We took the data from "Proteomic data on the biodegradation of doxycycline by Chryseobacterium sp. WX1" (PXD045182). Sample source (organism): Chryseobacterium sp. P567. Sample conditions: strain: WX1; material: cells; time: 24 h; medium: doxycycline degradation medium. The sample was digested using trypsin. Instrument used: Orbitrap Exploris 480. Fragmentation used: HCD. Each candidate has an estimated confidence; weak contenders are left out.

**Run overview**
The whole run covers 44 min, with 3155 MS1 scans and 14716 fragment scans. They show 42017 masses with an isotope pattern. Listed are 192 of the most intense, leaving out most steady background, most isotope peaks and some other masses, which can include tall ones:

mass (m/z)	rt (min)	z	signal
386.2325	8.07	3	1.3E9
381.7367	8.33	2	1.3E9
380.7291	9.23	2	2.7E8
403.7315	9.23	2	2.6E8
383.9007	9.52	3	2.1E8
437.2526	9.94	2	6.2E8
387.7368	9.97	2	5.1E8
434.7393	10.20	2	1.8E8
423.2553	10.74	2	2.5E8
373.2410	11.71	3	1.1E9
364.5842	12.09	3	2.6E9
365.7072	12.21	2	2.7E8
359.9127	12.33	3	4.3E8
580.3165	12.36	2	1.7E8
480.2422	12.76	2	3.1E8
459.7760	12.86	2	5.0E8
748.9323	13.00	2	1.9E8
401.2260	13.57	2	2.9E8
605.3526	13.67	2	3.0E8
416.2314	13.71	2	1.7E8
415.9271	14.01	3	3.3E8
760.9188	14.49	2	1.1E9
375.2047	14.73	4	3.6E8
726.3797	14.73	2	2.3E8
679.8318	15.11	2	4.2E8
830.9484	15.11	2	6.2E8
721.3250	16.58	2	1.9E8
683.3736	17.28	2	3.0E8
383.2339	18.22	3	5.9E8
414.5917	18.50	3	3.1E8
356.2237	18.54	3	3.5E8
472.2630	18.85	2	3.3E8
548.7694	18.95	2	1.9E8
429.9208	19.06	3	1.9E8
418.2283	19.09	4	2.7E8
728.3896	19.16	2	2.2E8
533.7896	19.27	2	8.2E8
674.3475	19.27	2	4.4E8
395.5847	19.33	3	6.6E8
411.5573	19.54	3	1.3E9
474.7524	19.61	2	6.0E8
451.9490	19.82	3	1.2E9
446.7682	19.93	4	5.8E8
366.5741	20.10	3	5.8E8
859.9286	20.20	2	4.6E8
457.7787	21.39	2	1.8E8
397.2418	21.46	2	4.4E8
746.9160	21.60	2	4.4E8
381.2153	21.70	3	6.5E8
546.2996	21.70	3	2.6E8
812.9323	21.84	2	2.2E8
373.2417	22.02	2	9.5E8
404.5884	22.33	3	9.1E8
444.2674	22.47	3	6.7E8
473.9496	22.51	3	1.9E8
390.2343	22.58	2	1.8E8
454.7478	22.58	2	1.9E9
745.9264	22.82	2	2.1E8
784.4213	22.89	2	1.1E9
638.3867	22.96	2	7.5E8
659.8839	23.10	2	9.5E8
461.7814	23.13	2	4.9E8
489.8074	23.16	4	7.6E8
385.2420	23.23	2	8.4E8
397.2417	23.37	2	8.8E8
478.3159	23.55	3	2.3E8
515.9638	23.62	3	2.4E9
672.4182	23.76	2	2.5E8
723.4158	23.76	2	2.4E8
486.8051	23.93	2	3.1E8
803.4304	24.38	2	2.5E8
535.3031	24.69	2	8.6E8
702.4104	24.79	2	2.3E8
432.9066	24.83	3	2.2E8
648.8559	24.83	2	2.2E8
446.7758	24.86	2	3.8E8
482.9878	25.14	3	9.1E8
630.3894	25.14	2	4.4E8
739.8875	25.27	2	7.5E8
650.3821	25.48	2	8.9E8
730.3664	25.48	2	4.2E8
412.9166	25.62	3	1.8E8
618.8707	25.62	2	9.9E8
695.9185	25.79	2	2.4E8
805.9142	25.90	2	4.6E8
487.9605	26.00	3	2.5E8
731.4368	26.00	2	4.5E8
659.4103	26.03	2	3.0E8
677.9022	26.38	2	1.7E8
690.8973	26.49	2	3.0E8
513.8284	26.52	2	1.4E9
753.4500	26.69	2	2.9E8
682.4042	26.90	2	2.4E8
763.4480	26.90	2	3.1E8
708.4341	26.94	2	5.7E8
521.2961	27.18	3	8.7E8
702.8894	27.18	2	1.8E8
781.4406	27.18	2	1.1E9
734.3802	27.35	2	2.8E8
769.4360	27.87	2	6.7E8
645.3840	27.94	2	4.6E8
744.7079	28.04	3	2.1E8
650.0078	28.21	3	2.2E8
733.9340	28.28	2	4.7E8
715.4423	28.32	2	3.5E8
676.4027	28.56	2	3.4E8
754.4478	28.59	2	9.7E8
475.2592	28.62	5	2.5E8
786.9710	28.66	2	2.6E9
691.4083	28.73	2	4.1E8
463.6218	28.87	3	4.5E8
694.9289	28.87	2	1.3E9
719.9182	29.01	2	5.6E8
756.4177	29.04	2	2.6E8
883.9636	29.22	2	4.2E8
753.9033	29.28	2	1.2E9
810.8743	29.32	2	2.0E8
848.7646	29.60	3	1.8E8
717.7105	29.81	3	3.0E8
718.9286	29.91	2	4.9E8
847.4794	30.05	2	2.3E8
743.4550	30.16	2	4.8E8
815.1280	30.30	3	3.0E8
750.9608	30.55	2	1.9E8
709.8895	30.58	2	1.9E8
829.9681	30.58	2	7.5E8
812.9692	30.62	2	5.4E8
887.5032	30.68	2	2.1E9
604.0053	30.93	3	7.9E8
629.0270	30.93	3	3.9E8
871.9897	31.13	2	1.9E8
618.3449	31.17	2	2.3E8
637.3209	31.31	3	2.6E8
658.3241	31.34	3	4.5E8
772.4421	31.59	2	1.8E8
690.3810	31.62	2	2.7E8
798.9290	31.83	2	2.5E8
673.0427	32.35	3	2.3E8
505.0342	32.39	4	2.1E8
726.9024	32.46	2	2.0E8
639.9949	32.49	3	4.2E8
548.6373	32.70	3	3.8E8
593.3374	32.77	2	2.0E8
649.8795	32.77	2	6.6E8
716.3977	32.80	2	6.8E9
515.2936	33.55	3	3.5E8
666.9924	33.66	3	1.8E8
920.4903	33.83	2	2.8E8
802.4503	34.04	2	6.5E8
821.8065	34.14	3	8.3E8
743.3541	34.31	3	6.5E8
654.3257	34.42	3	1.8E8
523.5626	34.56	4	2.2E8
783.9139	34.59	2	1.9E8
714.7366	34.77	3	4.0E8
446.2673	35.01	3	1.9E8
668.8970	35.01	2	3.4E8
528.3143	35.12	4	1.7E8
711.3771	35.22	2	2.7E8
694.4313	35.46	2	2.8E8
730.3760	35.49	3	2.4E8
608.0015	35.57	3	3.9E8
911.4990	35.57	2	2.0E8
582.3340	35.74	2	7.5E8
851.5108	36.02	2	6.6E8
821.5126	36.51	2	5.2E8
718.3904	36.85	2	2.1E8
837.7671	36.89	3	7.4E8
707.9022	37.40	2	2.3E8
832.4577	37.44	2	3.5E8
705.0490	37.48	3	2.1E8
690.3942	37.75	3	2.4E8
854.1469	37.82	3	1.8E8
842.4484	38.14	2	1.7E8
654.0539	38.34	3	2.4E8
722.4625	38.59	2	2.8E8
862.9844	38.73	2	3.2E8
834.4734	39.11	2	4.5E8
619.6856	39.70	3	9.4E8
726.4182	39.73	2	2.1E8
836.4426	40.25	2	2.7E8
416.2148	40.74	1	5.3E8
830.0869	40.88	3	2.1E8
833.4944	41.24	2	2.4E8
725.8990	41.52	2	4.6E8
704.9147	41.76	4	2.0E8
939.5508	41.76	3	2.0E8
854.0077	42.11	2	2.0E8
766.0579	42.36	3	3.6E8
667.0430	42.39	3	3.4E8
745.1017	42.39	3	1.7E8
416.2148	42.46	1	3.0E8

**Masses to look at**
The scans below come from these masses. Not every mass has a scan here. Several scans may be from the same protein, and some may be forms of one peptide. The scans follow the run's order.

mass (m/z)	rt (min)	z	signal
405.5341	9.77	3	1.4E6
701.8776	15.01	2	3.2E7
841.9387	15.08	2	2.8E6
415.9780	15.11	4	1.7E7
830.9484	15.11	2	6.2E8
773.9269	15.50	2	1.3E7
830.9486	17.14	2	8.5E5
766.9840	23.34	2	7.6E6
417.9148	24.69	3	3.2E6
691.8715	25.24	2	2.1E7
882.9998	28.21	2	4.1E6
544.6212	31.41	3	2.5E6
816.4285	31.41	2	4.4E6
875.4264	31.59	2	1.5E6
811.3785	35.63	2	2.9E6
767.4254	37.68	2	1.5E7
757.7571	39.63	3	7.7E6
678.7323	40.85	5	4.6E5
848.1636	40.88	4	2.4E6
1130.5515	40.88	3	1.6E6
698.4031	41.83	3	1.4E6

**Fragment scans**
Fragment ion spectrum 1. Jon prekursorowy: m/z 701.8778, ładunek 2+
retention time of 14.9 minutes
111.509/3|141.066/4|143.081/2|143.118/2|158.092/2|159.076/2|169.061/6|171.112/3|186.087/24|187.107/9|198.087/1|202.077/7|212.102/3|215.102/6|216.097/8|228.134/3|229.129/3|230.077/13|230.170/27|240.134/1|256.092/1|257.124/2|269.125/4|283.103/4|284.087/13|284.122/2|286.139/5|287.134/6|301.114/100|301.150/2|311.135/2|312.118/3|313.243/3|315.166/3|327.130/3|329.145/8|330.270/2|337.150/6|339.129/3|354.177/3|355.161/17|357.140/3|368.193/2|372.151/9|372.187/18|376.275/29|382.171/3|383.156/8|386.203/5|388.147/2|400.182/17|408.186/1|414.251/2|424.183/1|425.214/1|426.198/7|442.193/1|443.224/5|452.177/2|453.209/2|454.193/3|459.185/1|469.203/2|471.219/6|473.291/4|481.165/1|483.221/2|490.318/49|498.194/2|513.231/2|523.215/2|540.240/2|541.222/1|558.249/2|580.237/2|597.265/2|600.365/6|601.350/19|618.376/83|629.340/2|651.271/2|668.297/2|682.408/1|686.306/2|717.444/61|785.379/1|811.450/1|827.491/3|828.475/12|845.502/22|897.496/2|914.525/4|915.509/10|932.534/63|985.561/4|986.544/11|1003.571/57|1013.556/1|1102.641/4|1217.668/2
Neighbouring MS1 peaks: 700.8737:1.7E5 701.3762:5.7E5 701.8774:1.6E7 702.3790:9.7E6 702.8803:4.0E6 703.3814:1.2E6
Ranked matches: {"ANDVASQVQNK(+229.16)": 0.99}
Interpreted peaks: [(376.275, "y1 +K(+229.16)"), (490.318, "y2 +N"), (618.376, "y3 +Q"), (717.444, "y4 +V"), (845.502, "y5 +Q"), (932.534, "y6 +S"), (1003.571, "y7 +A"), (1102.641, "y8 +V"), (1217.668, "y9 +D"), (186.087, "b2 +AN"), (301.114, "b3 +D"), (400.182, "b4 +V"), (471.219, "b5 +A"), (558.249, "b6 +S"), (686.306, "b7 +Q"), (785.379, "b8 +V"), (473.291, "y2-NH3"), (600.365, "y3-H2O"), (601.350, "y3-NH3"), (828.475, "y5-NH3"), (914.525, "y6-H2O"), (915.509, "y6-NH3"), (985.561, "y7-H2O"), (986.544, "y7-NH3"), (169.061, "b2-NH3"), (283.103, "b3-H2O"), (284.087, "b3-NH3"), (382.171, "b4-H2O"), (383.156, "b4-NH3"), (453.209, "b5-H2O"), (454.193, "b5-NH3"), (540.240, "b6-H2O"), (541.222, "b6-NH3"), (668.297, "b7-H2O"), (158.092, "a2"), (372.187, "a4"), (443.224, "a5"), (141.066, "internal AS-H2O"), (143.118, "internal VA-CO"), (159.076, "internal AS"), (171.112, "internal VA"), (187.107, "internal DV-CO"), (198.087, "internal SQ-H2O"), (215.102, "internal DV"), (216.097, "internal SQ"), (228.134, "internal QV"), (230.077, "internal ND"), (269.125, "internal ASQ-H2O"), (286.139, "internal DVA"), (287.134, "internal ASQ"), (315.166, "internal SQV"), (329.145, "internal NDV"), (386.203, "internal VASQ"), (230.170, "tag ion")]

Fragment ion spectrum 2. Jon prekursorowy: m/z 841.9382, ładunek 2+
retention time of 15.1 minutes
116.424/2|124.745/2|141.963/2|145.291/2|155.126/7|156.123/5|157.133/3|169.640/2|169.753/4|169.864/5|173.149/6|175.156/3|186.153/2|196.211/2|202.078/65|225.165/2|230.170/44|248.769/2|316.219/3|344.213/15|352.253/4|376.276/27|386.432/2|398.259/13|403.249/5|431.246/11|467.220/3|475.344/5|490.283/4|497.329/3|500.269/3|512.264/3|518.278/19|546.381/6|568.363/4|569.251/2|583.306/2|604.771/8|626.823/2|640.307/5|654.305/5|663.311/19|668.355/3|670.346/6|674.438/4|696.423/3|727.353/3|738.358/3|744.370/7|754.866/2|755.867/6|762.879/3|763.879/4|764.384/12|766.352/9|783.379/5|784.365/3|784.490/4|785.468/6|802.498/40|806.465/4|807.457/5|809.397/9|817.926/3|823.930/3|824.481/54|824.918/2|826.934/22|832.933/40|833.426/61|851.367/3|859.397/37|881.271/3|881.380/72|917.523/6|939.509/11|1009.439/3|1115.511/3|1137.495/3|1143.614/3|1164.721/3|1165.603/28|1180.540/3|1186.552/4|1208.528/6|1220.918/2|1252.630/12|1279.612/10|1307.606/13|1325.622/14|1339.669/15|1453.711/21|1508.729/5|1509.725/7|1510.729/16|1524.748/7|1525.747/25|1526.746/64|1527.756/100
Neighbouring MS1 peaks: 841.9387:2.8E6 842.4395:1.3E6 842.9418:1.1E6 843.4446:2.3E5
Ranked matches: {"(+229.16)-NSSPEDQQAVK(+229.16) plus a sodium ion in place of a proton (+21.982 Da), site not determined": 0.90}
Interpreted peaks: [(376.276, "y1 +K(+229.16)"), (475.344, "y2 +V"), (546.381, "y3 +A"), (674.438, "y4 +Q"), (802.498, "y5 +Q"), (939.509, "y6 +D(+21.98)"), (1165.603, "y8 +PE"), (583.306, "y8^2+"), (1252.630, "y9 +S"), (626.823, "y9^2+"), (1339.669, "y10 +S"), (670.346, "y10^2+"), (344.213, "b1 +(+229.16)-N"), (431.246, "b2 +S"), (518.278, "b3 +S"), (744.370, "b5 +PE"), (881.380, "b6 +D(+21.98)"), (1009.439, "b7 +Q"), (1137.495, "b8 +Q"), (1208.528, "b9 +A"), (1307.606, "b10 +V"), (785.468, "y5-NH3"), (500.269, "b3-H2O"), (727.353, "b5-NH3"), (316.219, "a1"), (403.249, "a2"), (490.283, "a3"), (1180.540, "a9"), (1279.612, "a10"), (832.933, "precursor-H2O^2+"), (833.426, "precursor-NH3^2+"), (230.170, "tag ion")]

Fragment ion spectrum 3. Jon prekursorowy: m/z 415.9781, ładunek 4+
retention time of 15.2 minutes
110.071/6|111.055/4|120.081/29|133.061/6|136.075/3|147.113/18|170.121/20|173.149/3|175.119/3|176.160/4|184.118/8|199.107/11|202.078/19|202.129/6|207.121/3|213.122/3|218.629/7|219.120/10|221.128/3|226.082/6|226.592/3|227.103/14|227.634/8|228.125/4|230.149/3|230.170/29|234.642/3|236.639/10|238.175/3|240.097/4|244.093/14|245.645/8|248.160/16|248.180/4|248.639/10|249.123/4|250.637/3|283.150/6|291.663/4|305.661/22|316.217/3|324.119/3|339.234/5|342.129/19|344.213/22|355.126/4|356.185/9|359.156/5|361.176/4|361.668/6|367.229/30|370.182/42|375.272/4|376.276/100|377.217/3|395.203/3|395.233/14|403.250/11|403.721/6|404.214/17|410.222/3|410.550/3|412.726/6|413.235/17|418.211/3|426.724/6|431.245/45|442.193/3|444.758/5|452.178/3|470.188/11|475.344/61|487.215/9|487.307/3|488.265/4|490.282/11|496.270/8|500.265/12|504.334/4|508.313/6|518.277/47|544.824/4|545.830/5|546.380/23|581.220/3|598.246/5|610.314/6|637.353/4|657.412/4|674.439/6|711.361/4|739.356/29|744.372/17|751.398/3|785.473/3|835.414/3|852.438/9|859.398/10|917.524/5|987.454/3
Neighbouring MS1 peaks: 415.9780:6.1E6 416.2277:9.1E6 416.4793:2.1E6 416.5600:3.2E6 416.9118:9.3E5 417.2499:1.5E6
Relative to scan 2, the neutral mass is about 21.98 Da lighter. Recurring here: scan 2's b1, b2, b3, b5, y1, y2, y3 and y4. Shifted by that mass: that scan's b6 to 859.398, b7 to 987.454, y6 to 917.524.
Ranked matches: {"(+229.16)-NSSPEDQQAVK(+229.16)": 0.99}
Interpreted peaks: [(376.276, "y1 +K(+229.16)"), (475.344, "y2 +V"), (238.175, "y2^2+"), (546.380, "y3 +A"), (674.439, "y4 +Q"), (917.524, "y6 +DQ"), (344.213, "b1 +(+229.16)-N"), (431.245, "b2 +S"), (518.277, "b3 +S"), (744.372, "b5 +PE"), (859.398, "b6 +D"), (987.454, "b7 +Q"), (657.412, "y4-NH3"), (785.473, "y5-NH3"), (413.235, "b2-H2O"), (500.265, "b3-H2O"), (316.217, "a1"), (403.250, "a2"), (490.282, "a3"), (324.119, "internal PED-H2O"), (342.129, "internal PED"), (470.188, "internal PEDQ"), (598.246, "internal PEDQQ"), (230.170, "tag ion")]

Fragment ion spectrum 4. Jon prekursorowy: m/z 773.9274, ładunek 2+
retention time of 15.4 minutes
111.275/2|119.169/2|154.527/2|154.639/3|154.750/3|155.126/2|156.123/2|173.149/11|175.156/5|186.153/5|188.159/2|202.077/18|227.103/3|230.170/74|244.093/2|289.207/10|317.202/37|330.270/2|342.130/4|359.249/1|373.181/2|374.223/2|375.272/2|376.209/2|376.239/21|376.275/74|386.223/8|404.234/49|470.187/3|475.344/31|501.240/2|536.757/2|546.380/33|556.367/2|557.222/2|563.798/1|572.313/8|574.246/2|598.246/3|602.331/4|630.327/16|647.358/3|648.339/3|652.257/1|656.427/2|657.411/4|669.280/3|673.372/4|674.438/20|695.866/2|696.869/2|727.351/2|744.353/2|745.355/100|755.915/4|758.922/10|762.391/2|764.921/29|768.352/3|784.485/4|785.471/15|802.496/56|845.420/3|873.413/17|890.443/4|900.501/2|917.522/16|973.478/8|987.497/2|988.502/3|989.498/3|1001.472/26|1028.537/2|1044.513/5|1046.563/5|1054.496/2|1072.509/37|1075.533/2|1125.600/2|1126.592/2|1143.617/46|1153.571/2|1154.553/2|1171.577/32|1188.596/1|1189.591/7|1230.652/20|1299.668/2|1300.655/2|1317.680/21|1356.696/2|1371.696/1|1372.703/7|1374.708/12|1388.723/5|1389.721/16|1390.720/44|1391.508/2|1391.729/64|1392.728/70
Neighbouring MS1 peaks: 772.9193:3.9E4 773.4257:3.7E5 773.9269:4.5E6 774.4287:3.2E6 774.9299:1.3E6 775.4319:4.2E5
Compared with scan 3, this peptide measures about 114.04 Da lighter. The peaks in common include that scan's y1, y2, y3, y4 and y6. Moved by the same mass: that scan's b2 to 317.202 (b1 here), b3 to 404.234 (b2 here), b5 to 630.327 (b4 here), b6 to 745.355 (b5 here), b7 to 873.413 (b6 here).
Ranked matches: {"(+229.16)-SSPEDQQAVK(+229.16)": 0.99}
Interpreted peaks: [(376.275, "y1 +K(+229.16)"), (475.344, "y2 +V"), (546.380, "y3 +A"), (674.438, "y4 +Q"), (802.496, "y5 +Q"), (917.522, "y6 +D"), (1046.563, "y7 +E"), (1143.617, "y8 +P"), (572.313, "y8^2+"), (1230.652, "y9 +S"), (317.202, "b1 +(+229.16)-S"), (404.234, "b2 +S"), (630.327, "b4 +PE"), (745.355, "b5 +D"), (873.413, "b6 +Q"), (1001.472, "b7 +Q"), (1072.509, "b8 +A"), (1171.577, "b9 +V"), (359.249, "y1-NH3"), (656.427, "y4-H2O"), (657.411, "y4-NH3"), (785.471, "y5-NH3"), (900.501, "y6-NH3"), (1125.600, "y8-H2O"), (1126.592, "y8-NH3"), (563.798, "y8-NH3^2+"), (386.223, "b2-H2O"), (727.351, "b5-H2O"), (1054.496, "b8-H2O"), (1153.571, "b9-H2O"), (1154.553, "b9-NH3"), (289.207, "a1"), (376.239, "a2"), (602.331, "a4"), (845.420, "a6"), (973.478, "a7"), (1044.513, "a8"), (764.921, "precursor-H2O^2+"), (227.103, "internal PE"), (244.093, "internal DQ"), (342.130, "internal PED"), (470.187, "internal PEDQ"), (598.246, "internal PEDQQ"), (669.280, "internal PEDQQA"), (230.170, "tag ion")]

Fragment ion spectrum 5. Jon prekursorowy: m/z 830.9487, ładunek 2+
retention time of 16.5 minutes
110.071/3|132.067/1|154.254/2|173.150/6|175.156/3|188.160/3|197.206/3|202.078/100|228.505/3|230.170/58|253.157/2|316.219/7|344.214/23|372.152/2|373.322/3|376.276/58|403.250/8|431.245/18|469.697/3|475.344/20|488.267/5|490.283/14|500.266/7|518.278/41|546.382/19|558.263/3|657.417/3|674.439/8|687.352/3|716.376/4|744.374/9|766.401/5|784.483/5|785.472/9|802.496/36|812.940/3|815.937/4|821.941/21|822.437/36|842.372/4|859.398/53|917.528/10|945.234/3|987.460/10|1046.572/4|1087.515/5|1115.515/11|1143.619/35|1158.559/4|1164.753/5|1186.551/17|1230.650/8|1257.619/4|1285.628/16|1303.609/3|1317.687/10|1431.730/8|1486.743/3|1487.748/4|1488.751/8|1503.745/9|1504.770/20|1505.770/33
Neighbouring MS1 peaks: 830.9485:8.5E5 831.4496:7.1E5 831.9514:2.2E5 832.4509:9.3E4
The same neutral mass as scan 3, in a different charge state. Recurring here: that scan's b5, b6, b7, y1, y2, y3, y4 and y6.
Ranked matches: {"(+229.16)-NSSPEDQQAVK(+229.16)": 0.99}
Interpreted peaks: [(376.276, "y1 +K(+229.16)"), (475.344, "y2 +V"), (546.382, "y3 +A"), (674.439, "y4 +Q"), (802.496, "y5 +Q"), (917.528, "y6 +D"), (1046.572, "y7 +E"), (1143.619, "y8 +P"), (1230.650, "y9 +S"), (1317.687, "y10 +S"), (344.214, "b1 +(+229.16)-N"), (431.245, "b2 +S"), (518.278, "b3 +S"), (744.374, "b5 +PE"), (859.398, "b6 +D"), (987.460, "b7 +Q"), (1115.515, "b8 +Q"), (1186.551, "b9 +A"), (1285.628, "b10 +V"), (657.417, "y4-NH3"), (785.472, "y5-NH3"), (500.266, "b3-H2O"), (842.372, "b6-NH3"), (316.219, "a1"), (403.250, "a2"), (490.283, "a3"), (716.376, "a5"), (1158.559, "a9"), (821.941, "precursor-H2O^2+"), (822.437, "precursor-NH3^2+"), (372.152, "internal DQQ"), (230.170, "tag ion")]

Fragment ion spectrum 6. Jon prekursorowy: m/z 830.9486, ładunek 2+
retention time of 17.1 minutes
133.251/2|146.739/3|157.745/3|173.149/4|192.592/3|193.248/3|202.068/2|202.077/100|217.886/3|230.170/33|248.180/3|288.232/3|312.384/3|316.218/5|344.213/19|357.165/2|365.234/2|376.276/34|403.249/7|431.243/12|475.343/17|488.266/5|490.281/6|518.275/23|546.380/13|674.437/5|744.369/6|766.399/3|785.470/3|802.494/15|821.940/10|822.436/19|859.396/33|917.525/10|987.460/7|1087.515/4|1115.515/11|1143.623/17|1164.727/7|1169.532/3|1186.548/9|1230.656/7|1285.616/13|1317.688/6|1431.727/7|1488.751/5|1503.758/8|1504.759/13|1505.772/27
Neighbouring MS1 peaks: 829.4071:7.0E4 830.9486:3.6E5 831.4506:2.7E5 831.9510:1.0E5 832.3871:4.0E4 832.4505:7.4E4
Same precursor as scan 5. The peaks in common include scan 5's y2, y3, y4, y5, y6, y8, y9 and y10.
Ranked matches: {"(+229.16)-NSSPEDQQAVK(+229.16)": 0.99}
Interpreted peaks: [(376.276, "y1 +K(+229.16)"), (475.343, "y2 +V"), (546.380, "y3 +A"), (674.437, "y4 +Q"), (802.494, "y5 +Q"), (917.525, "y6 +D"), (1143.623, "y8 +PE"), (1230.656, "y9 +S"), (1317.688, "y10 +S"), (344.213, "b1 +(+229.16)-N"), (431.243, "b2 +S"), (518.275, "b3 +S"), (744.369, "b5 +PE"), (859.396, "b6 +D"), (987.460, "b7 +Q"), (1115.515, "b8 +Q"), (1186.548, "b9 +A"), (1285.616, "b10 +V"), (785.470, "y5-NH3"), (1169.532, "b9-NH3"), (316.218, "a1"), (403.249, "a2"), (490.281, "a3"), (1087.515, "a8"), (821.940, "precursor-H2O^2+"), (822.436, "precursor-NH3^2+"), (230.170, "tag ion")]

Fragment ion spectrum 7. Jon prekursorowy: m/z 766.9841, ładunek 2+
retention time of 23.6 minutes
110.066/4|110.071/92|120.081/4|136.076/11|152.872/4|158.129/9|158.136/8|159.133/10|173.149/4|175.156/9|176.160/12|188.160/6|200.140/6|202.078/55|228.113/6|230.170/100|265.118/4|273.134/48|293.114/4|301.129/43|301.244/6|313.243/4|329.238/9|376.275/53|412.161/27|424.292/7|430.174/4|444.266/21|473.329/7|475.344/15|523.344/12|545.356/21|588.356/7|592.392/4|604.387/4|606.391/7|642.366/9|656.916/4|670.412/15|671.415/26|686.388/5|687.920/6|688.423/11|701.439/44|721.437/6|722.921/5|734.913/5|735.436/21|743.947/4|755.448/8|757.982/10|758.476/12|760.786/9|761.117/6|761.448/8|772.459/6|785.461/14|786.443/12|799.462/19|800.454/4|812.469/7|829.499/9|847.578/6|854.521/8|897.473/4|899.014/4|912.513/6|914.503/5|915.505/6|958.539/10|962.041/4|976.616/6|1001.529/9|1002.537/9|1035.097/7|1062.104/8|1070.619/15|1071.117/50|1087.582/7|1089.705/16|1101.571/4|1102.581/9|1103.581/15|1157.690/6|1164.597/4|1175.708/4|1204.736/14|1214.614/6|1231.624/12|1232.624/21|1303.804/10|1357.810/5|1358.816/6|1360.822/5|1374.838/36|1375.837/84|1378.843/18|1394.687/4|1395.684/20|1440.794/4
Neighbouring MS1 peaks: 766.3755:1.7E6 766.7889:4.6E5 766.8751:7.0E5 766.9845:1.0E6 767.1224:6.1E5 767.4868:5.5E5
Ranked matches: {"(+229.16)-VDLENK(+229.16)K(+229.16)": 0.40}
Interpreted peaks: [(376.275, "y1 +K(+229.16)"), (847.578, "y3 +NK(+229.16)"), (976.616, "y4 +E"), (1089.705, "y5 +L"), (545.356, "y5^2+"), (1204.736, "y6 +D"), (329.238, "b1 +(+229.16)-V"), (444.266, "b2 +D"), (686.388, "b4 +LE"), (1157.690, "b6 +NK(+229.16)"), (301.244, "a1"), (757.982, "precursor-H2O^2+"), (758.476, "precursor-NH3^2+"), (230.170, "tag ion")]

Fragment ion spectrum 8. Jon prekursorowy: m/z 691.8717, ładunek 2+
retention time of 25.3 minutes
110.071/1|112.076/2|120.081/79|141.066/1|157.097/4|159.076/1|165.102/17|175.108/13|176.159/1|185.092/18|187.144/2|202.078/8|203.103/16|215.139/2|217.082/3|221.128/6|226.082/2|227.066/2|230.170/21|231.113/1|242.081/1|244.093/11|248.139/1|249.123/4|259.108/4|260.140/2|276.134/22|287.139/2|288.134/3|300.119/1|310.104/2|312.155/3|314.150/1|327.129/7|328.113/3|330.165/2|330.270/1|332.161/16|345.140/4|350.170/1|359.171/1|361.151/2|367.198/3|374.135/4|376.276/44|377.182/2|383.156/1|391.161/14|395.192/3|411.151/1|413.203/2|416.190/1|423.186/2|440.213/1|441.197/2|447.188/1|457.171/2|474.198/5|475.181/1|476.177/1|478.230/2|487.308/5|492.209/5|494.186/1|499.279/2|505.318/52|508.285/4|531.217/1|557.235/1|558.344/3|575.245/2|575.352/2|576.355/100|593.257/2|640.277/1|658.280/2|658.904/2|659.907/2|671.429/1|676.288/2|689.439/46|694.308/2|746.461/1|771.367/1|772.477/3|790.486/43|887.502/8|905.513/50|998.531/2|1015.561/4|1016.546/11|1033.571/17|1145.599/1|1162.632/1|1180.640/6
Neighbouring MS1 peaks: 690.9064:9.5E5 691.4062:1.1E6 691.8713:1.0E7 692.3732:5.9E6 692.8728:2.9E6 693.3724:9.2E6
Ranked matches: {"TTFQDTLAEK(+229.16)": 0.99}
Interpreted peaks: [(376.276, "y1 +K(+229.16)"), (505.318, "y2 +E"), (576.355, "y3 +A"), (689.439, "y4 +L"), (790.486, "y5 +T"), (905.513, "y6 +D"), (1033.571, "y7 +Q"), (1180.640, "y8 +F"), (203.103, "b2 +TT"), (350.170, "b3 +F"), (478.230, "b4 +Q"), (593.257, "b5 +D"), (694.308, "b6 +T"), (487.308, "y2-H2O"), (558.344, "y3-H2O"), (671.429, "y4-H2O"), (772.477, "y5-H2O"), (887.502, "y6-H2O"), (1015.561, "y7-H2O"), (1016.546, "y7-NH3"), (508.285, "y7-H2O^2+"), (1162.632, "y8-H2O"), (185.092, "b2-H2O"), (332.161, "b3-H2O"), (575.245, "b5-H2O"), (676.288, "b6-H2O"), (175.108, "a2"), (187.144, "internal TL-CO"), (215.139, "internal TL"), (217.082, "internal DT"), (221.128, "internal TF-CO"), (231.113, "internal TF-H2O"), (244.093, "internal QD"), (248.139, "internal FQ-CO"), (249.123, "internal TF"), (276.134, "internal FQ"), (312.155, "internal DTL-H2O"), (327.129, "internal QDT-H2O"), (330.165, "internal DTL"), (345.140, "internal QDT"), (359.171, "internal TFQ-H2O"), (377.182, "internal TFQ"), (391.161, "internal FQD"), (492.209, "internal TFQD"), (120.081, "imm. F"), (230.170, "tag ion")]

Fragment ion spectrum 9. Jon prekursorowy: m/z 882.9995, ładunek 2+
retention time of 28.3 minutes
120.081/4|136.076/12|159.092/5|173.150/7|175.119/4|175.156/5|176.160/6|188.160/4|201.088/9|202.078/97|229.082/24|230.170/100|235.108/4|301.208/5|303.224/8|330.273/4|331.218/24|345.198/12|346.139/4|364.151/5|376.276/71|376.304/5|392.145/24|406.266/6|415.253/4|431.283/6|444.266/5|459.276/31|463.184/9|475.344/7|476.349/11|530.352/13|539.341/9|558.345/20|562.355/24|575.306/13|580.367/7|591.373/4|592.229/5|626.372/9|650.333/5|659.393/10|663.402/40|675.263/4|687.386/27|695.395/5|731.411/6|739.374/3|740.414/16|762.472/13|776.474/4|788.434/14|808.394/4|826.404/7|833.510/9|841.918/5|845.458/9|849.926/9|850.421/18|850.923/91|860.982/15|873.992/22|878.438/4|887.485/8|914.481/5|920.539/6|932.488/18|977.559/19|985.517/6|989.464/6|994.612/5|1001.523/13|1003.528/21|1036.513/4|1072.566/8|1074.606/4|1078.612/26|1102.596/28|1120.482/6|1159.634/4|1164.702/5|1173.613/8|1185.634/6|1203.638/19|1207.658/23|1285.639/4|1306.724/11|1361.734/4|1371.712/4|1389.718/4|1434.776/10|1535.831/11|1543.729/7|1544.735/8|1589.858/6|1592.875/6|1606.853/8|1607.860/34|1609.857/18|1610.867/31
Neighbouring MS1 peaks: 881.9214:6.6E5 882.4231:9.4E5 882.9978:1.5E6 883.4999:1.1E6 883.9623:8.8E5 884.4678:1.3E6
Ranked matches: {"(+229.16)-TQVETGSAVTWK(+229.16)": 0.99}
Interpreted peaks: [(376.276, "y1 +K(+229.16)"), (562.355, "y2 +W"), (663.402, "y3 +T"), (762.472, "y4 +V"), (833.510, "y5 +A"), (920.539, "y6 +S"), (977.559, "y7 +G"), (1078.612, "y8 +T"), (1207.658, "y9 +E"), (1306.724, "y10 +V"), (1434.776, "y11 +Q"), (331.218, "b1 +(+229.16)-T"), (459.276, "b2 +Q"), (558.345, "b3 +V"), (687.386, "b4 +E"), (788.434, "b5 +T"), (845.458, "b6 +G"), (932.488, "b7 +S"), (1003.528, "b8 +A"), (1102.596, "b9 +V"), (1203.638, "b10 +T"), (1389.718, "b11 +W"), (914.481, "b7-H2O"), (985.517, "b8-H2O"), (1185.634, "b10-H2O"), (1371.712, "b11-H2O"), (303.224, "a1"), (431.283, "a2"), (530.352, "a3"), (659.393, "a4"), (1074.606, "a9"), (1361.734, "a11"), (873.992, "precursor-H2O^2+"), (159.092, "imm. W"), (230.170, "tag ion")]

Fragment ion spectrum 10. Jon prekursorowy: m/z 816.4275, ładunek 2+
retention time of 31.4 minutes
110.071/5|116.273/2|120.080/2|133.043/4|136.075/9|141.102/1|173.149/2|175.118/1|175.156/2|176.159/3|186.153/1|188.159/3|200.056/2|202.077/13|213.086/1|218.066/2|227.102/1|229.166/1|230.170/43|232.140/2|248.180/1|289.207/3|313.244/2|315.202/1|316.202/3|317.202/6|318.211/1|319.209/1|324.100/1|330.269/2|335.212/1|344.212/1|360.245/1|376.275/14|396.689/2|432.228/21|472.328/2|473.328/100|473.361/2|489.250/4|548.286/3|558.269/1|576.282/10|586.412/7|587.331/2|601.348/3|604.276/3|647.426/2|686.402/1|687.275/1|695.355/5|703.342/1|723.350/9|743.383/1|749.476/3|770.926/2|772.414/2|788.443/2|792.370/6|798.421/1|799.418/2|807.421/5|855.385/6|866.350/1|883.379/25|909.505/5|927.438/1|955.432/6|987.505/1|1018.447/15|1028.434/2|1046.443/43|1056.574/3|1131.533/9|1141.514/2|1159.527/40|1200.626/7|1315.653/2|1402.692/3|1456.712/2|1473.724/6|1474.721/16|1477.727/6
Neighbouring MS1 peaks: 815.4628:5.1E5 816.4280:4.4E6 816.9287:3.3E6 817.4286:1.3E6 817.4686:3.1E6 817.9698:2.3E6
Ranked matches: {"(+229.16)-SDGSFC(+57.02)YIPK(+229.16)": 0.99}
Interpreted peaks: [(376.275, "y1 +K(+229.16)"), (473.328, "y2 +P"), (586.412, "y3 +I"), (749.476, "y4 +Y"), (909.505, "y5 +C(+57.02)"), (1056.574, "y6 +F"), (1200.626, "y8 +GS"), (1315.653, "y9 +D"), (317.202, "b1 +(+229.16)-S"), (432.228, "b2 +D"), (489.250, "b3 +G"), (576.282, "b4 +S"), (723.350, "b5 +F"), (883.379, "b6 +C(+57.02)"), (1046.443, "b7 +Y"), (1159.527, "b8 +I"), (558.269, "b4-H2O"), (1028.434, "b7-H2O"), (1141.514, "b8-H2O"), (289.207, "a1"), (548.286, "a4"), (695.355, "a5"), (855.385, "a6"), (1018.447, "a7"), (1131.533, "a8"), (807.421, "precursor-H2O^2+"), (324.100, "internal C(+57.02)Y"), (120.080, "imm. F"), (133.043, "imm. C(cam)"), (136.075, "imm. Y"), (230.170, "tag ion")]

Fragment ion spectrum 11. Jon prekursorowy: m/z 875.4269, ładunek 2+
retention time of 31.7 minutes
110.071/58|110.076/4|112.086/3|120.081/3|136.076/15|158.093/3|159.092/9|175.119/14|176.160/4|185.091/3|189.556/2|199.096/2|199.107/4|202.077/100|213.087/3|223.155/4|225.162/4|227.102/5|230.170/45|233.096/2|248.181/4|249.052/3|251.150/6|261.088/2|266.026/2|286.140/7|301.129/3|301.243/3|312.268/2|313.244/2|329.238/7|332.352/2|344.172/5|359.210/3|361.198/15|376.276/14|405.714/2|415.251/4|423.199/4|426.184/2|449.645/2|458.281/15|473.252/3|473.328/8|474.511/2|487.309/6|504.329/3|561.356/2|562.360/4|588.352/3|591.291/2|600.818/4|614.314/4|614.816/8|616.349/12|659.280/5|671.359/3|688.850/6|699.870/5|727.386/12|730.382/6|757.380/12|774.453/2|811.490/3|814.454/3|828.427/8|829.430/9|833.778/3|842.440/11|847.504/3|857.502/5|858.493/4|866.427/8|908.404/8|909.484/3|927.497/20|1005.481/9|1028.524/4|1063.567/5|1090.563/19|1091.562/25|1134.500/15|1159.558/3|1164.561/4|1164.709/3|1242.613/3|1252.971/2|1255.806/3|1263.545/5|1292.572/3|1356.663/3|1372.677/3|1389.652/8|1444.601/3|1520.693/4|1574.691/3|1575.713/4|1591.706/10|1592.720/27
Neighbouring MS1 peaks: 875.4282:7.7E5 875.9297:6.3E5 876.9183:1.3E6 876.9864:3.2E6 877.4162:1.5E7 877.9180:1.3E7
Ranked matches: {"K(+229.16)EEPEWMTEWR": 0.50, "(+229.16)-KEEPEWMTEWR": 0.30}
The site of the modification is ambiguous.
Interpreted peaks (best match): [(175.119, "y1 +R"), (361.198, "y2 +W"), (591.291, "y4 +TE"), (908.404, "y6 +WM"), (1134.500, "y8 +PE"), (1263.545, "y9 +E"), (487.309, "b2 +K(+229.16)E"), (616.349, "b3 +E"), (842.440, "b5 +PE"), (1028.524, "b6 +W"), (1159.558, "b7 +M"), (1389.652, "b9 +TE"), (158.093, "y1-NH3"), (344.172, "y2-NH3"), (588.352, "a3"), (814.454, "a5"), (866.427, "precursor-H2O^2+"), (112.086, "imm. R-NH3"), (159.092, "imm. W"), (230.170, "tag ion")]

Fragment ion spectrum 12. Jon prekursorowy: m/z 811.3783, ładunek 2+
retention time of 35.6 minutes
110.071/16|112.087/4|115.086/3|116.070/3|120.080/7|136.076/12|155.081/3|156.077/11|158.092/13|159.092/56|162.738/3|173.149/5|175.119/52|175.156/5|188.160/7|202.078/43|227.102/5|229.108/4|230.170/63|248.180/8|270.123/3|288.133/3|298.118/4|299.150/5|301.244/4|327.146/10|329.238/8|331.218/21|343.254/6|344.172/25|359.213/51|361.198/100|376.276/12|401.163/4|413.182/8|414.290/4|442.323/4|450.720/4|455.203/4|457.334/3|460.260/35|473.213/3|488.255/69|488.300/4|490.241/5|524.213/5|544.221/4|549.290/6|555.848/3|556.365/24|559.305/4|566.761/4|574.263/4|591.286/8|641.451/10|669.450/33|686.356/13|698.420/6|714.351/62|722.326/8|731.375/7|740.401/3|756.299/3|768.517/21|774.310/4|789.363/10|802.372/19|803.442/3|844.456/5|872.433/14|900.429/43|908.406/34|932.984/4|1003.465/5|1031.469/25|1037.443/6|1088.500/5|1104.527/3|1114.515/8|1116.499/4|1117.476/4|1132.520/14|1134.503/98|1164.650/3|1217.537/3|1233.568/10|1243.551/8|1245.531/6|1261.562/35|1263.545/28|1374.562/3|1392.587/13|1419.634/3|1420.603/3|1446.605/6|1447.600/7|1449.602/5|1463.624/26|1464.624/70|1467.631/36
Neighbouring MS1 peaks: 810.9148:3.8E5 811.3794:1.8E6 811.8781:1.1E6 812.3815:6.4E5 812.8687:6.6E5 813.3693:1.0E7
Ranked matches: {"(+229.16)-EEPEWMTEWR": 0.99}
Interpreted peaks: [(175.119, "y1 +R"), (361.198, "y2 +W"), (490.241, "y3 +E"), (591.286, "y4 +T"), (722.326, "y5 +M"), (908.406, "y6 +W"), (1037.443, "y7 +E"), (1134.503, "y8 +P"), (1263.545, "y9 +E"), (359.213, "b1 +(+229.16)-E"), (488.255, "b2 +E"), (714.351, "b4 +PE"), (900.429, "b5 +W"), (1031.469, "b6 +M"), (1132.520, "b7 +T"), (1261.562, "b8 +E"), (158.092, "y1-NH3"), (344.172, "y2-NH3"), (473.213, "y3-NH3"), (574.263, "y4-NH3"), (1116.499, "y8-H2O"), (1117.476, "y8-NH3"), (1245.531, "y9-H2O"), (1114.515, "b7-H2O"), (1243.551, "b8-H2O"), (331.218, "a1"), (460.260, "a2"), (686.356, "a4"), (872.433, "a5"), (1104.527, "a7"), (1233.568, "a8"), (802.372, "precursor-H2O^2+"), (227.102, "internal EP"), (413.182, "internal PEW"), (544.221, "internal PEWM"), (774.310, "internal PEWMTE"), (112.087, "imm. R-NH3"), (159.092, "imm. W"), (230.170, "tag ion")]

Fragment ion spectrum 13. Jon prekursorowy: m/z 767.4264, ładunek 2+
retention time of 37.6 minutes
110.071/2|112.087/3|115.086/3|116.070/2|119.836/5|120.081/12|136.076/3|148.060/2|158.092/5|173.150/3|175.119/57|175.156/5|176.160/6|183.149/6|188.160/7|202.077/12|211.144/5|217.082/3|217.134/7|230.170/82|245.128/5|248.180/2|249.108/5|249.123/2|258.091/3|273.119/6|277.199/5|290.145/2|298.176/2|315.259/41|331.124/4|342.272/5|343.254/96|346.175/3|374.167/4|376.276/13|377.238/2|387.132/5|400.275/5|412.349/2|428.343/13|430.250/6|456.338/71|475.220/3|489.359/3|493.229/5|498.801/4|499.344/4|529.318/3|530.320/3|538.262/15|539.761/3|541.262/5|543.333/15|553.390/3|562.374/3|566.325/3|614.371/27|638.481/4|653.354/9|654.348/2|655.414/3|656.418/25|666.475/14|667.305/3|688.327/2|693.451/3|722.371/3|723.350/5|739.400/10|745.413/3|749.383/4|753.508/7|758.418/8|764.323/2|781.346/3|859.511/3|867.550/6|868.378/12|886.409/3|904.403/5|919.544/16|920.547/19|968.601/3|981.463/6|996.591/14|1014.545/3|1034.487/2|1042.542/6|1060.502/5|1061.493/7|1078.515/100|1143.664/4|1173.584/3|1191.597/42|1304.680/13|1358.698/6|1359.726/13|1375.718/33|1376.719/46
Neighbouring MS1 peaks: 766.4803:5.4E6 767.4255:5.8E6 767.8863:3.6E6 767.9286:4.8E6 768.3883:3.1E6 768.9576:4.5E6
Ranked matches: {"(+229.16)-LLPISNEFTDR": 0.99}
Interpreted peaks: [(175.119, "y1 +R"), (290.145, "y2 +D"), (538.262, "y4 +FT"), (667.305, "y5 +E"), (781.346, "y6 +N"), (868.378, "y7 +S"), (981.463, "y8 +I"), (1078.515, "y9 +P"), (539.761, "y9^2+"), (1191.597, "y10 +L"), (343.254, "b1 +(+229.16)-L"), (456.338, "b2 +L"), (553.390, "b3 +P"), (666.475, "b4 +I"), (753.508, "b5 +S"), (867.550, "b6 +N"), (996.591, "b7 +E"), (1143.664, "b8 +F"), (1359.726, "b10 +TD"), (158.092, "y1-NH3"), (273.119, "y2-NH3"), (374.167, "y3-NH3"), (764.323, "y6-NH3"), (1060.502, "y9-H2O"), (1061.493, "y9-NH3"), (1173.584, "y10-H2O"), (315.259, "a1"), (428.343, "a2"), (638.481, "a4"), (968.601, "a7"), (758.418, "precursor-H2O^2+"), (183.149, "internal LP-CO"), (211.144, "internal LP"), (217.082, "internal TD"), (249.123, "internal FT"), (298.176, "internal PIS"), (331.124, "internal SNE"), (541.262, "internal PISNE"), (688.327, "internal PISNEF"), (112.087, "imm. R-NH3"), (120.081, "imm. F"), (230.170, "tag ion")]

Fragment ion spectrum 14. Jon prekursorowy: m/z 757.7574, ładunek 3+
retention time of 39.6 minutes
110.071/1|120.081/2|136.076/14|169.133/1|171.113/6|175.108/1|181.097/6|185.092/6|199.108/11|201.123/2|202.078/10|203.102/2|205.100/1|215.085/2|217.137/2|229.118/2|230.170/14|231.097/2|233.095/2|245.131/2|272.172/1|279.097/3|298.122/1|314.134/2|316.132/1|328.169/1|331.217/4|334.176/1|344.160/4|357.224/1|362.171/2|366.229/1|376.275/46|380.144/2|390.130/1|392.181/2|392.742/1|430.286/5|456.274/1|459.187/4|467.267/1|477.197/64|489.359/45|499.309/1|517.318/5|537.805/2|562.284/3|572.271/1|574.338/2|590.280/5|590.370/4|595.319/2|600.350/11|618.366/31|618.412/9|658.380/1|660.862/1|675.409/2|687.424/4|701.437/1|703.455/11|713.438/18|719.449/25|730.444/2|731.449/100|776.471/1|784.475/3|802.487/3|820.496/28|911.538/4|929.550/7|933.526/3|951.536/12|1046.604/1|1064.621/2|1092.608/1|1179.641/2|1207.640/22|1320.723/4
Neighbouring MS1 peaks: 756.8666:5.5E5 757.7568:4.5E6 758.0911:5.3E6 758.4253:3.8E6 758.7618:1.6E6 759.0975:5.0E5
Ranked matches: {"(+229.16)-TVSTIPTYDLMTTEIK(+229.16)": 0.99}
Interpreted peaks: [(376.275, "y1 +K(+229.16)"), (489.359, "y2 +I"), (719.449, "y4 +TE"), (820.496, "y5 +T"), (951.536, "y6 +M"), (1064.621, "y7 +L"), (1179.641, "y8 +D"), (331.217, "b1 +(+229.16)-T"), (430.286, "b2 +V"), (517.318, "b3 +S"), (618.366, "b4 +T"), (731.449, "b5 +I"), (929.550, "b7 +PT"), (1092.608, "b8 +Y"), (1207.640, "b9 +D"), (1320.723, "b10 +L"), (701.437, "y4-H2O"), (802.487, "y5-H2O"), (933.526, "y6-H2O"), (467.267, "y6-H2O^2+"), (1046.604, "y7-H2O"), (499.309, "b3-H2O"), (600.350, "b4-H2O"), (713.438, "b5-H2O"), (911.538, "b7-H2O"), (590.370, "a4"), (703.455, "a5"), (171.113, "internal PT-CO"), (175.108, "internal TT-CO"), (181.097, "internal PT-H2O"), (185.092, "internal TT-H2O"), (199.108, "internal PT"), (201.123, "internal DL-CO"), (203.102, "internal TT"), (205.100, "internal MT-CO"), (215.085, "internal MT-H2O"), (217.137, "internal LM-CO"), (229.118, "internal DL"), (231.097, "internal TE"), (233.095, "internal MT"), (245.131, "internal LM"), (279.097, "internal YD"), (344.160, "internal PTY-H2O"), (362.171, "internal PTY"), (380.144, "internal TYD"), (392.181, "internal YDL"), (477.197, "internal PTYD"), (590.280, "internal PTYDL"), (136.076, "imm. Y"), (230.170, "tag ion")]

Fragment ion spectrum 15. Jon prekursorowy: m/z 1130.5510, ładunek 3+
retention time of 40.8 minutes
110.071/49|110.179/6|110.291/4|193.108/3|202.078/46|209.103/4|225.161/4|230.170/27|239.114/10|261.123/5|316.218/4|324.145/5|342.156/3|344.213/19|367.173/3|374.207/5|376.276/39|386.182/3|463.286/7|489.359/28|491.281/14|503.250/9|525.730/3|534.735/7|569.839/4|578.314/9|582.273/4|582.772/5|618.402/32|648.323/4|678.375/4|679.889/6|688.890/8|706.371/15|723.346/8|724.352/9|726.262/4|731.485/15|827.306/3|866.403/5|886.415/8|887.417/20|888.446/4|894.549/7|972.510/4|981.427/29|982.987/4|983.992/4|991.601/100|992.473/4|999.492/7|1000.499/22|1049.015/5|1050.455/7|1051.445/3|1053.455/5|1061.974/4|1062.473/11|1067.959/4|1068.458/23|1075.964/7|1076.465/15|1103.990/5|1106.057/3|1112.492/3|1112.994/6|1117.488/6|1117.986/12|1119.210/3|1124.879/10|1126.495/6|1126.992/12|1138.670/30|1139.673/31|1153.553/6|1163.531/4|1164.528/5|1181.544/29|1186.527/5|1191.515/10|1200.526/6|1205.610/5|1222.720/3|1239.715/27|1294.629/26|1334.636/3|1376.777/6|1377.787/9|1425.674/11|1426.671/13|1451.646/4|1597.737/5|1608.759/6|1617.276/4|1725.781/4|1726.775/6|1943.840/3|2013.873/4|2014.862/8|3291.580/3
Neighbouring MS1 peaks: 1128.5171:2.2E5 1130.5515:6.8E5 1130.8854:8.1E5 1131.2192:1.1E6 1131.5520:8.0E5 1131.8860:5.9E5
Ranked matches: {"(+229.16)-NFSQC(+57.02)DSLLMGNEC(+57.02)GAHTFPYIEIK(+229.16)": 0.99}
Interpreted peaks: [(376.276, "y1 +K(+229.16)"), (489.359, "y2 +I"), (618.402, "y3 +E"), (731.485, "y4 +I"), (894.549, "y5 +Y"), (991.601, "y6 +P"), (1138.670, "y7 +F"), (569.839, "y7^2+"), (1239.715, "y8 +T"), (1376.777, "y9 +H"), (688.890, "y9^2+"), (982.987, "y15^2+"), (344.213, "b1 +(+229.16)-N"), (491.281, "b2 +F"), (578.314, "b3 +S"), (706.371, "b4 +Q"), (866.403, "b5 +C(+57.02)"), (981.427, "b6 +D"), (1068.458, "b7 +S"), (1181.544, "b8 +L"), (1294.629, "b9 +L"), (1425.674, "b10 +M"), (1725.781, "b13 +GNE"), (2013.873, "b16 +C(+57.02)GA"), (1075.964, "b17^2+ +H"), (1126.495, "b18^2+ +T"), (679.889, "y9-H2O^2+"), (888.446, "y13-H2O^2+"), (1050.455, "b7-H2O"), (1163.531, "b8-H2O"), (1164.528, "b8-NH3"), (1117.488, "b18-H2O^2+"), (1117.986, "b18-NH3^2+"), (1191.515, "b19-NH3^2+"), (316.218, "a1"), (463.286, "a2"), (678.375, "a4"), (1153.553, "a8"), (1124.879, "precursor-NH3^3+"), (209.103, "internal AH"), (239.114, "internal HT"), (261.123, "internal PY"), (367.173, "internal GAHT"), (374.207, "internal PYI"), (386.182, "internal HTF"), (503.250, "internal PYIE"), (110.071, "imm. H"), (230.170, "tag ion"), (1076.465, "b17^2+ 13C"), (1126.992, "b18^2+ 13C"), (1139.673, "y7 13C"), (1377.787, "y9 13C"), (1426.671, "b10 13C"), (1726.775, "b13 13C"), (2014.862, "b16 13C")]

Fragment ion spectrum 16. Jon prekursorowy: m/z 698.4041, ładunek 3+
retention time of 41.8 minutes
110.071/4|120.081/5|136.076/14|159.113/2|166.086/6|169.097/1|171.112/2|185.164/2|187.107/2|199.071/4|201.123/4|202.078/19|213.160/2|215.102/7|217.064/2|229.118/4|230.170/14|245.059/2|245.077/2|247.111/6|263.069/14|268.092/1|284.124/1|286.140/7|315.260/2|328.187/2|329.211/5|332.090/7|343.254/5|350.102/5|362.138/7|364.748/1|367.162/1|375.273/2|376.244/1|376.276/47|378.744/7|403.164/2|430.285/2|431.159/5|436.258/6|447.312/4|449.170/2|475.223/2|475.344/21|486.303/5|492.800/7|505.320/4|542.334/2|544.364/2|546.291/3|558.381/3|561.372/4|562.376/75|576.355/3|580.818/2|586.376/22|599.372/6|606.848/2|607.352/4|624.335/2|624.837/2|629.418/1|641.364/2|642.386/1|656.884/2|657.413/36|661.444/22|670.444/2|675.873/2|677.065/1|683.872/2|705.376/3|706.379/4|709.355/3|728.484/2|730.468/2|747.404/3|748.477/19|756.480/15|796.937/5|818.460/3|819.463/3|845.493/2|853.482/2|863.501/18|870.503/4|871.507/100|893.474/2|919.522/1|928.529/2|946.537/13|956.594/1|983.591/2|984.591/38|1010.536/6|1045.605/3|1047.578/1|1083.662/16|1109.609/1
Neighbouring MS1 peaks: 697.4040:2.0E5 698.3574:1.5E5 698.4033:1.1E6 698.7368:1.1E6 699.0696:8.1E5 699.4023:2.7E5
Ranked matches: {"(+229.16)-LSGVAVDIVM(+15.99)DSVSVK(+229.16)": 0.99}
Interpreted peaks: [(376.276, "y1 +K(+229.16)"), (475.344, "y2 +V"), (562.376, "y3 +S"), (661.444, "y4 +V"), (748.477, "y5 +S"), (863.501, "y6 +D"), (1010.536, "y7 +M(+15.99)"), (1109.609, "y8 +V"), (343.254, "b1 +(+229.16)-L"), (430.285, "b2 +S"), (586.376, "b4 +GV"), (657.413, "b5 +A"), (756.480, "b6 +V"), (871.507, "b7 +D"), (984.591, "b8 +I"), (1083.662, "b9 +V"), (544.364, "y3-H2O"), (730.468, "y5-H2O"), (845.493, "y6-H2O"), (946.537, "y7-CH4SO"), (1045.605, "y8-CH4SO"), (315.260, "a1"), (558.381, "a4"), (629.418, "a5"), (728.484, "a6"), (956.594, "a8"), (677.065, "precursor-CH4SO^3+"), (159.113, "internal SV-CO"), (169.097, "internal SV-H2O"), (171.112, "internal VA"), (185.164, "internal IV-CO"), (187.107, "internal SV"), (201.123, "internal DI-CO"), (213.160, "internal IV"), (215.102, "internal VD"), (229.118, "internal DI"), (247.111, "internal VM(+15.99)"), (263.069, "internal M(+15.99)D"), (286.140, "internal AVD"), (328.187, "internal VDI"), (332.090, "internal M(+15.99)DS-H2O"), (350.102, "internal M(+15.99)DS"), (362.138, "internal VM(+15.99)D"), (449.170, "internal VM(+15.99)DS"), (475.223, "internal DIVM(+15.99)"), (230.170, "tag ion")]

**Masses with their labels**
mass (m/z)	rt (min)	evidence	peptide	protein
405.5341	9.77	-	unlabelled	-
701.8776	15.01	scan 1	ANDVASQVQNK(+229.16)	YtxH domain-containing protein (A0A1Z3W0W3)
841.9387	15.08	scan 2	(+229.16)-NSSPEDQQAVK(+229.16) with a sodium ion in place of a proton (+21.982 Da) (unlocalised)	YtxH domain-containing protein (A0A1Z3W0W3)
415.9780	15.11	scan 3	(+229.16)-NSSPEDQQAVK(+229.16)	YtxH domain-containing protein (A0A1Z3W0W3)
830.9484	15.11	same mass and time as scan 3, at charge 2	(+229.16)-NSSPEDQQAVK(+229.16)	YtxH domain-containing protein (A0A1Z3W0W3)
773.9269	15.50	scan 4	(+229.16)-SSPEDQQAVK(+229.16)	YtxH domain-containing protein (A0A1Z3W0W3)
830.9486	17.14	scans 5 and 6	(+229.16)-NSSPEDQQAVK(+229.16)	YtxH domain-containing protein (A0A1Z3W0W3)
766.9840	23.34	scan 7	(+229.16)-VDLENK(+229.16)K(+229.16) (only a guess)	sufB, if the peptide is right
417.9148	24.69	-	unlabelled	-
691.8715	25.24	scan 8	TTFQDTLAEK(+229.16)	sufB
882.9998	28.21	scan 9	(+229.16)-TQVETGSAVTWK(+229.16)	sufB
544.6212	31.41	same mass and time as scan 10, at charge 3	(+229.16)-SDGSFC(+57.02)YIPK(+229.16)	sufB
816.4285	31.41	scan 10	(+229.16)-SDGSFC(+57.02)YIPK(+229.16)	sufB
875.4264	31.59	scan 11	K(+229.16)EEPEWMTEWR (only a guess)	sufB, if the peptide is right
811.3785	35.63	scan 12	(+229.16)-EEPEWMTEWR	sufB
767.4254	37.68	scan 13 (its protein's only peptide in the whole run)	(+229.16)-LLPISNEFTDR	Type VI secretion system baseplate subunit TssK (A0A411DMX4) (rests on one peptide)
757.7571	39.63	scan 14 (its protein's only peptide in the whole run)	(+229.16)-TVSTIPTYDLMTTEIK(+229.16)	Mechanosensitive ion channel (A0A411DIW5) (rests on one peptide)
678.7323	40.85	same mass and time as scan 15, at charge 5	(+229.16)-NFSQC(+57.02)DSLLMGNEC(+57.02)GAHTFPYIEIK(+229.16)	sufB
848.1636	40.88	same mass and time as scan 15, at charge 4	(+229.16)-NFSQC(+57.02)DSLLMGNEC(+57.02)GAHTFPYIEIK(+229.16)	sufB
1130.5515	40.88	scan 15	(+229.16)-NFSQC(+57.02)DSLLMGNEC(+57.02)GAHTFPYIEIK(+229.16)	sufB
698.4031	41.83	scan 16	(+229.16)-LSGVAVDIVM(+15.99)DSVSVK(+229.16)	a variant or close relative of sufB

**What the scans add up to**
- Scans 1, 2, 3, 4, 5 and 6: 3 peptides of YtxH domain-containing protein (EG352_04570, A0A1Z3W0W3, Chryseobacterium indologenes). These scans cover residues 24-34 and 55-65 of its 78 residues.
- Scans 8, 9, 10, 12, 15 and 16: 6 peptides of Fe-S cluster assembly protein SufB (sufB, A0A1Z3W6R6, Chryseobacterium indologenes) or of its close relatives. Scans 7 and 11 may belong here too.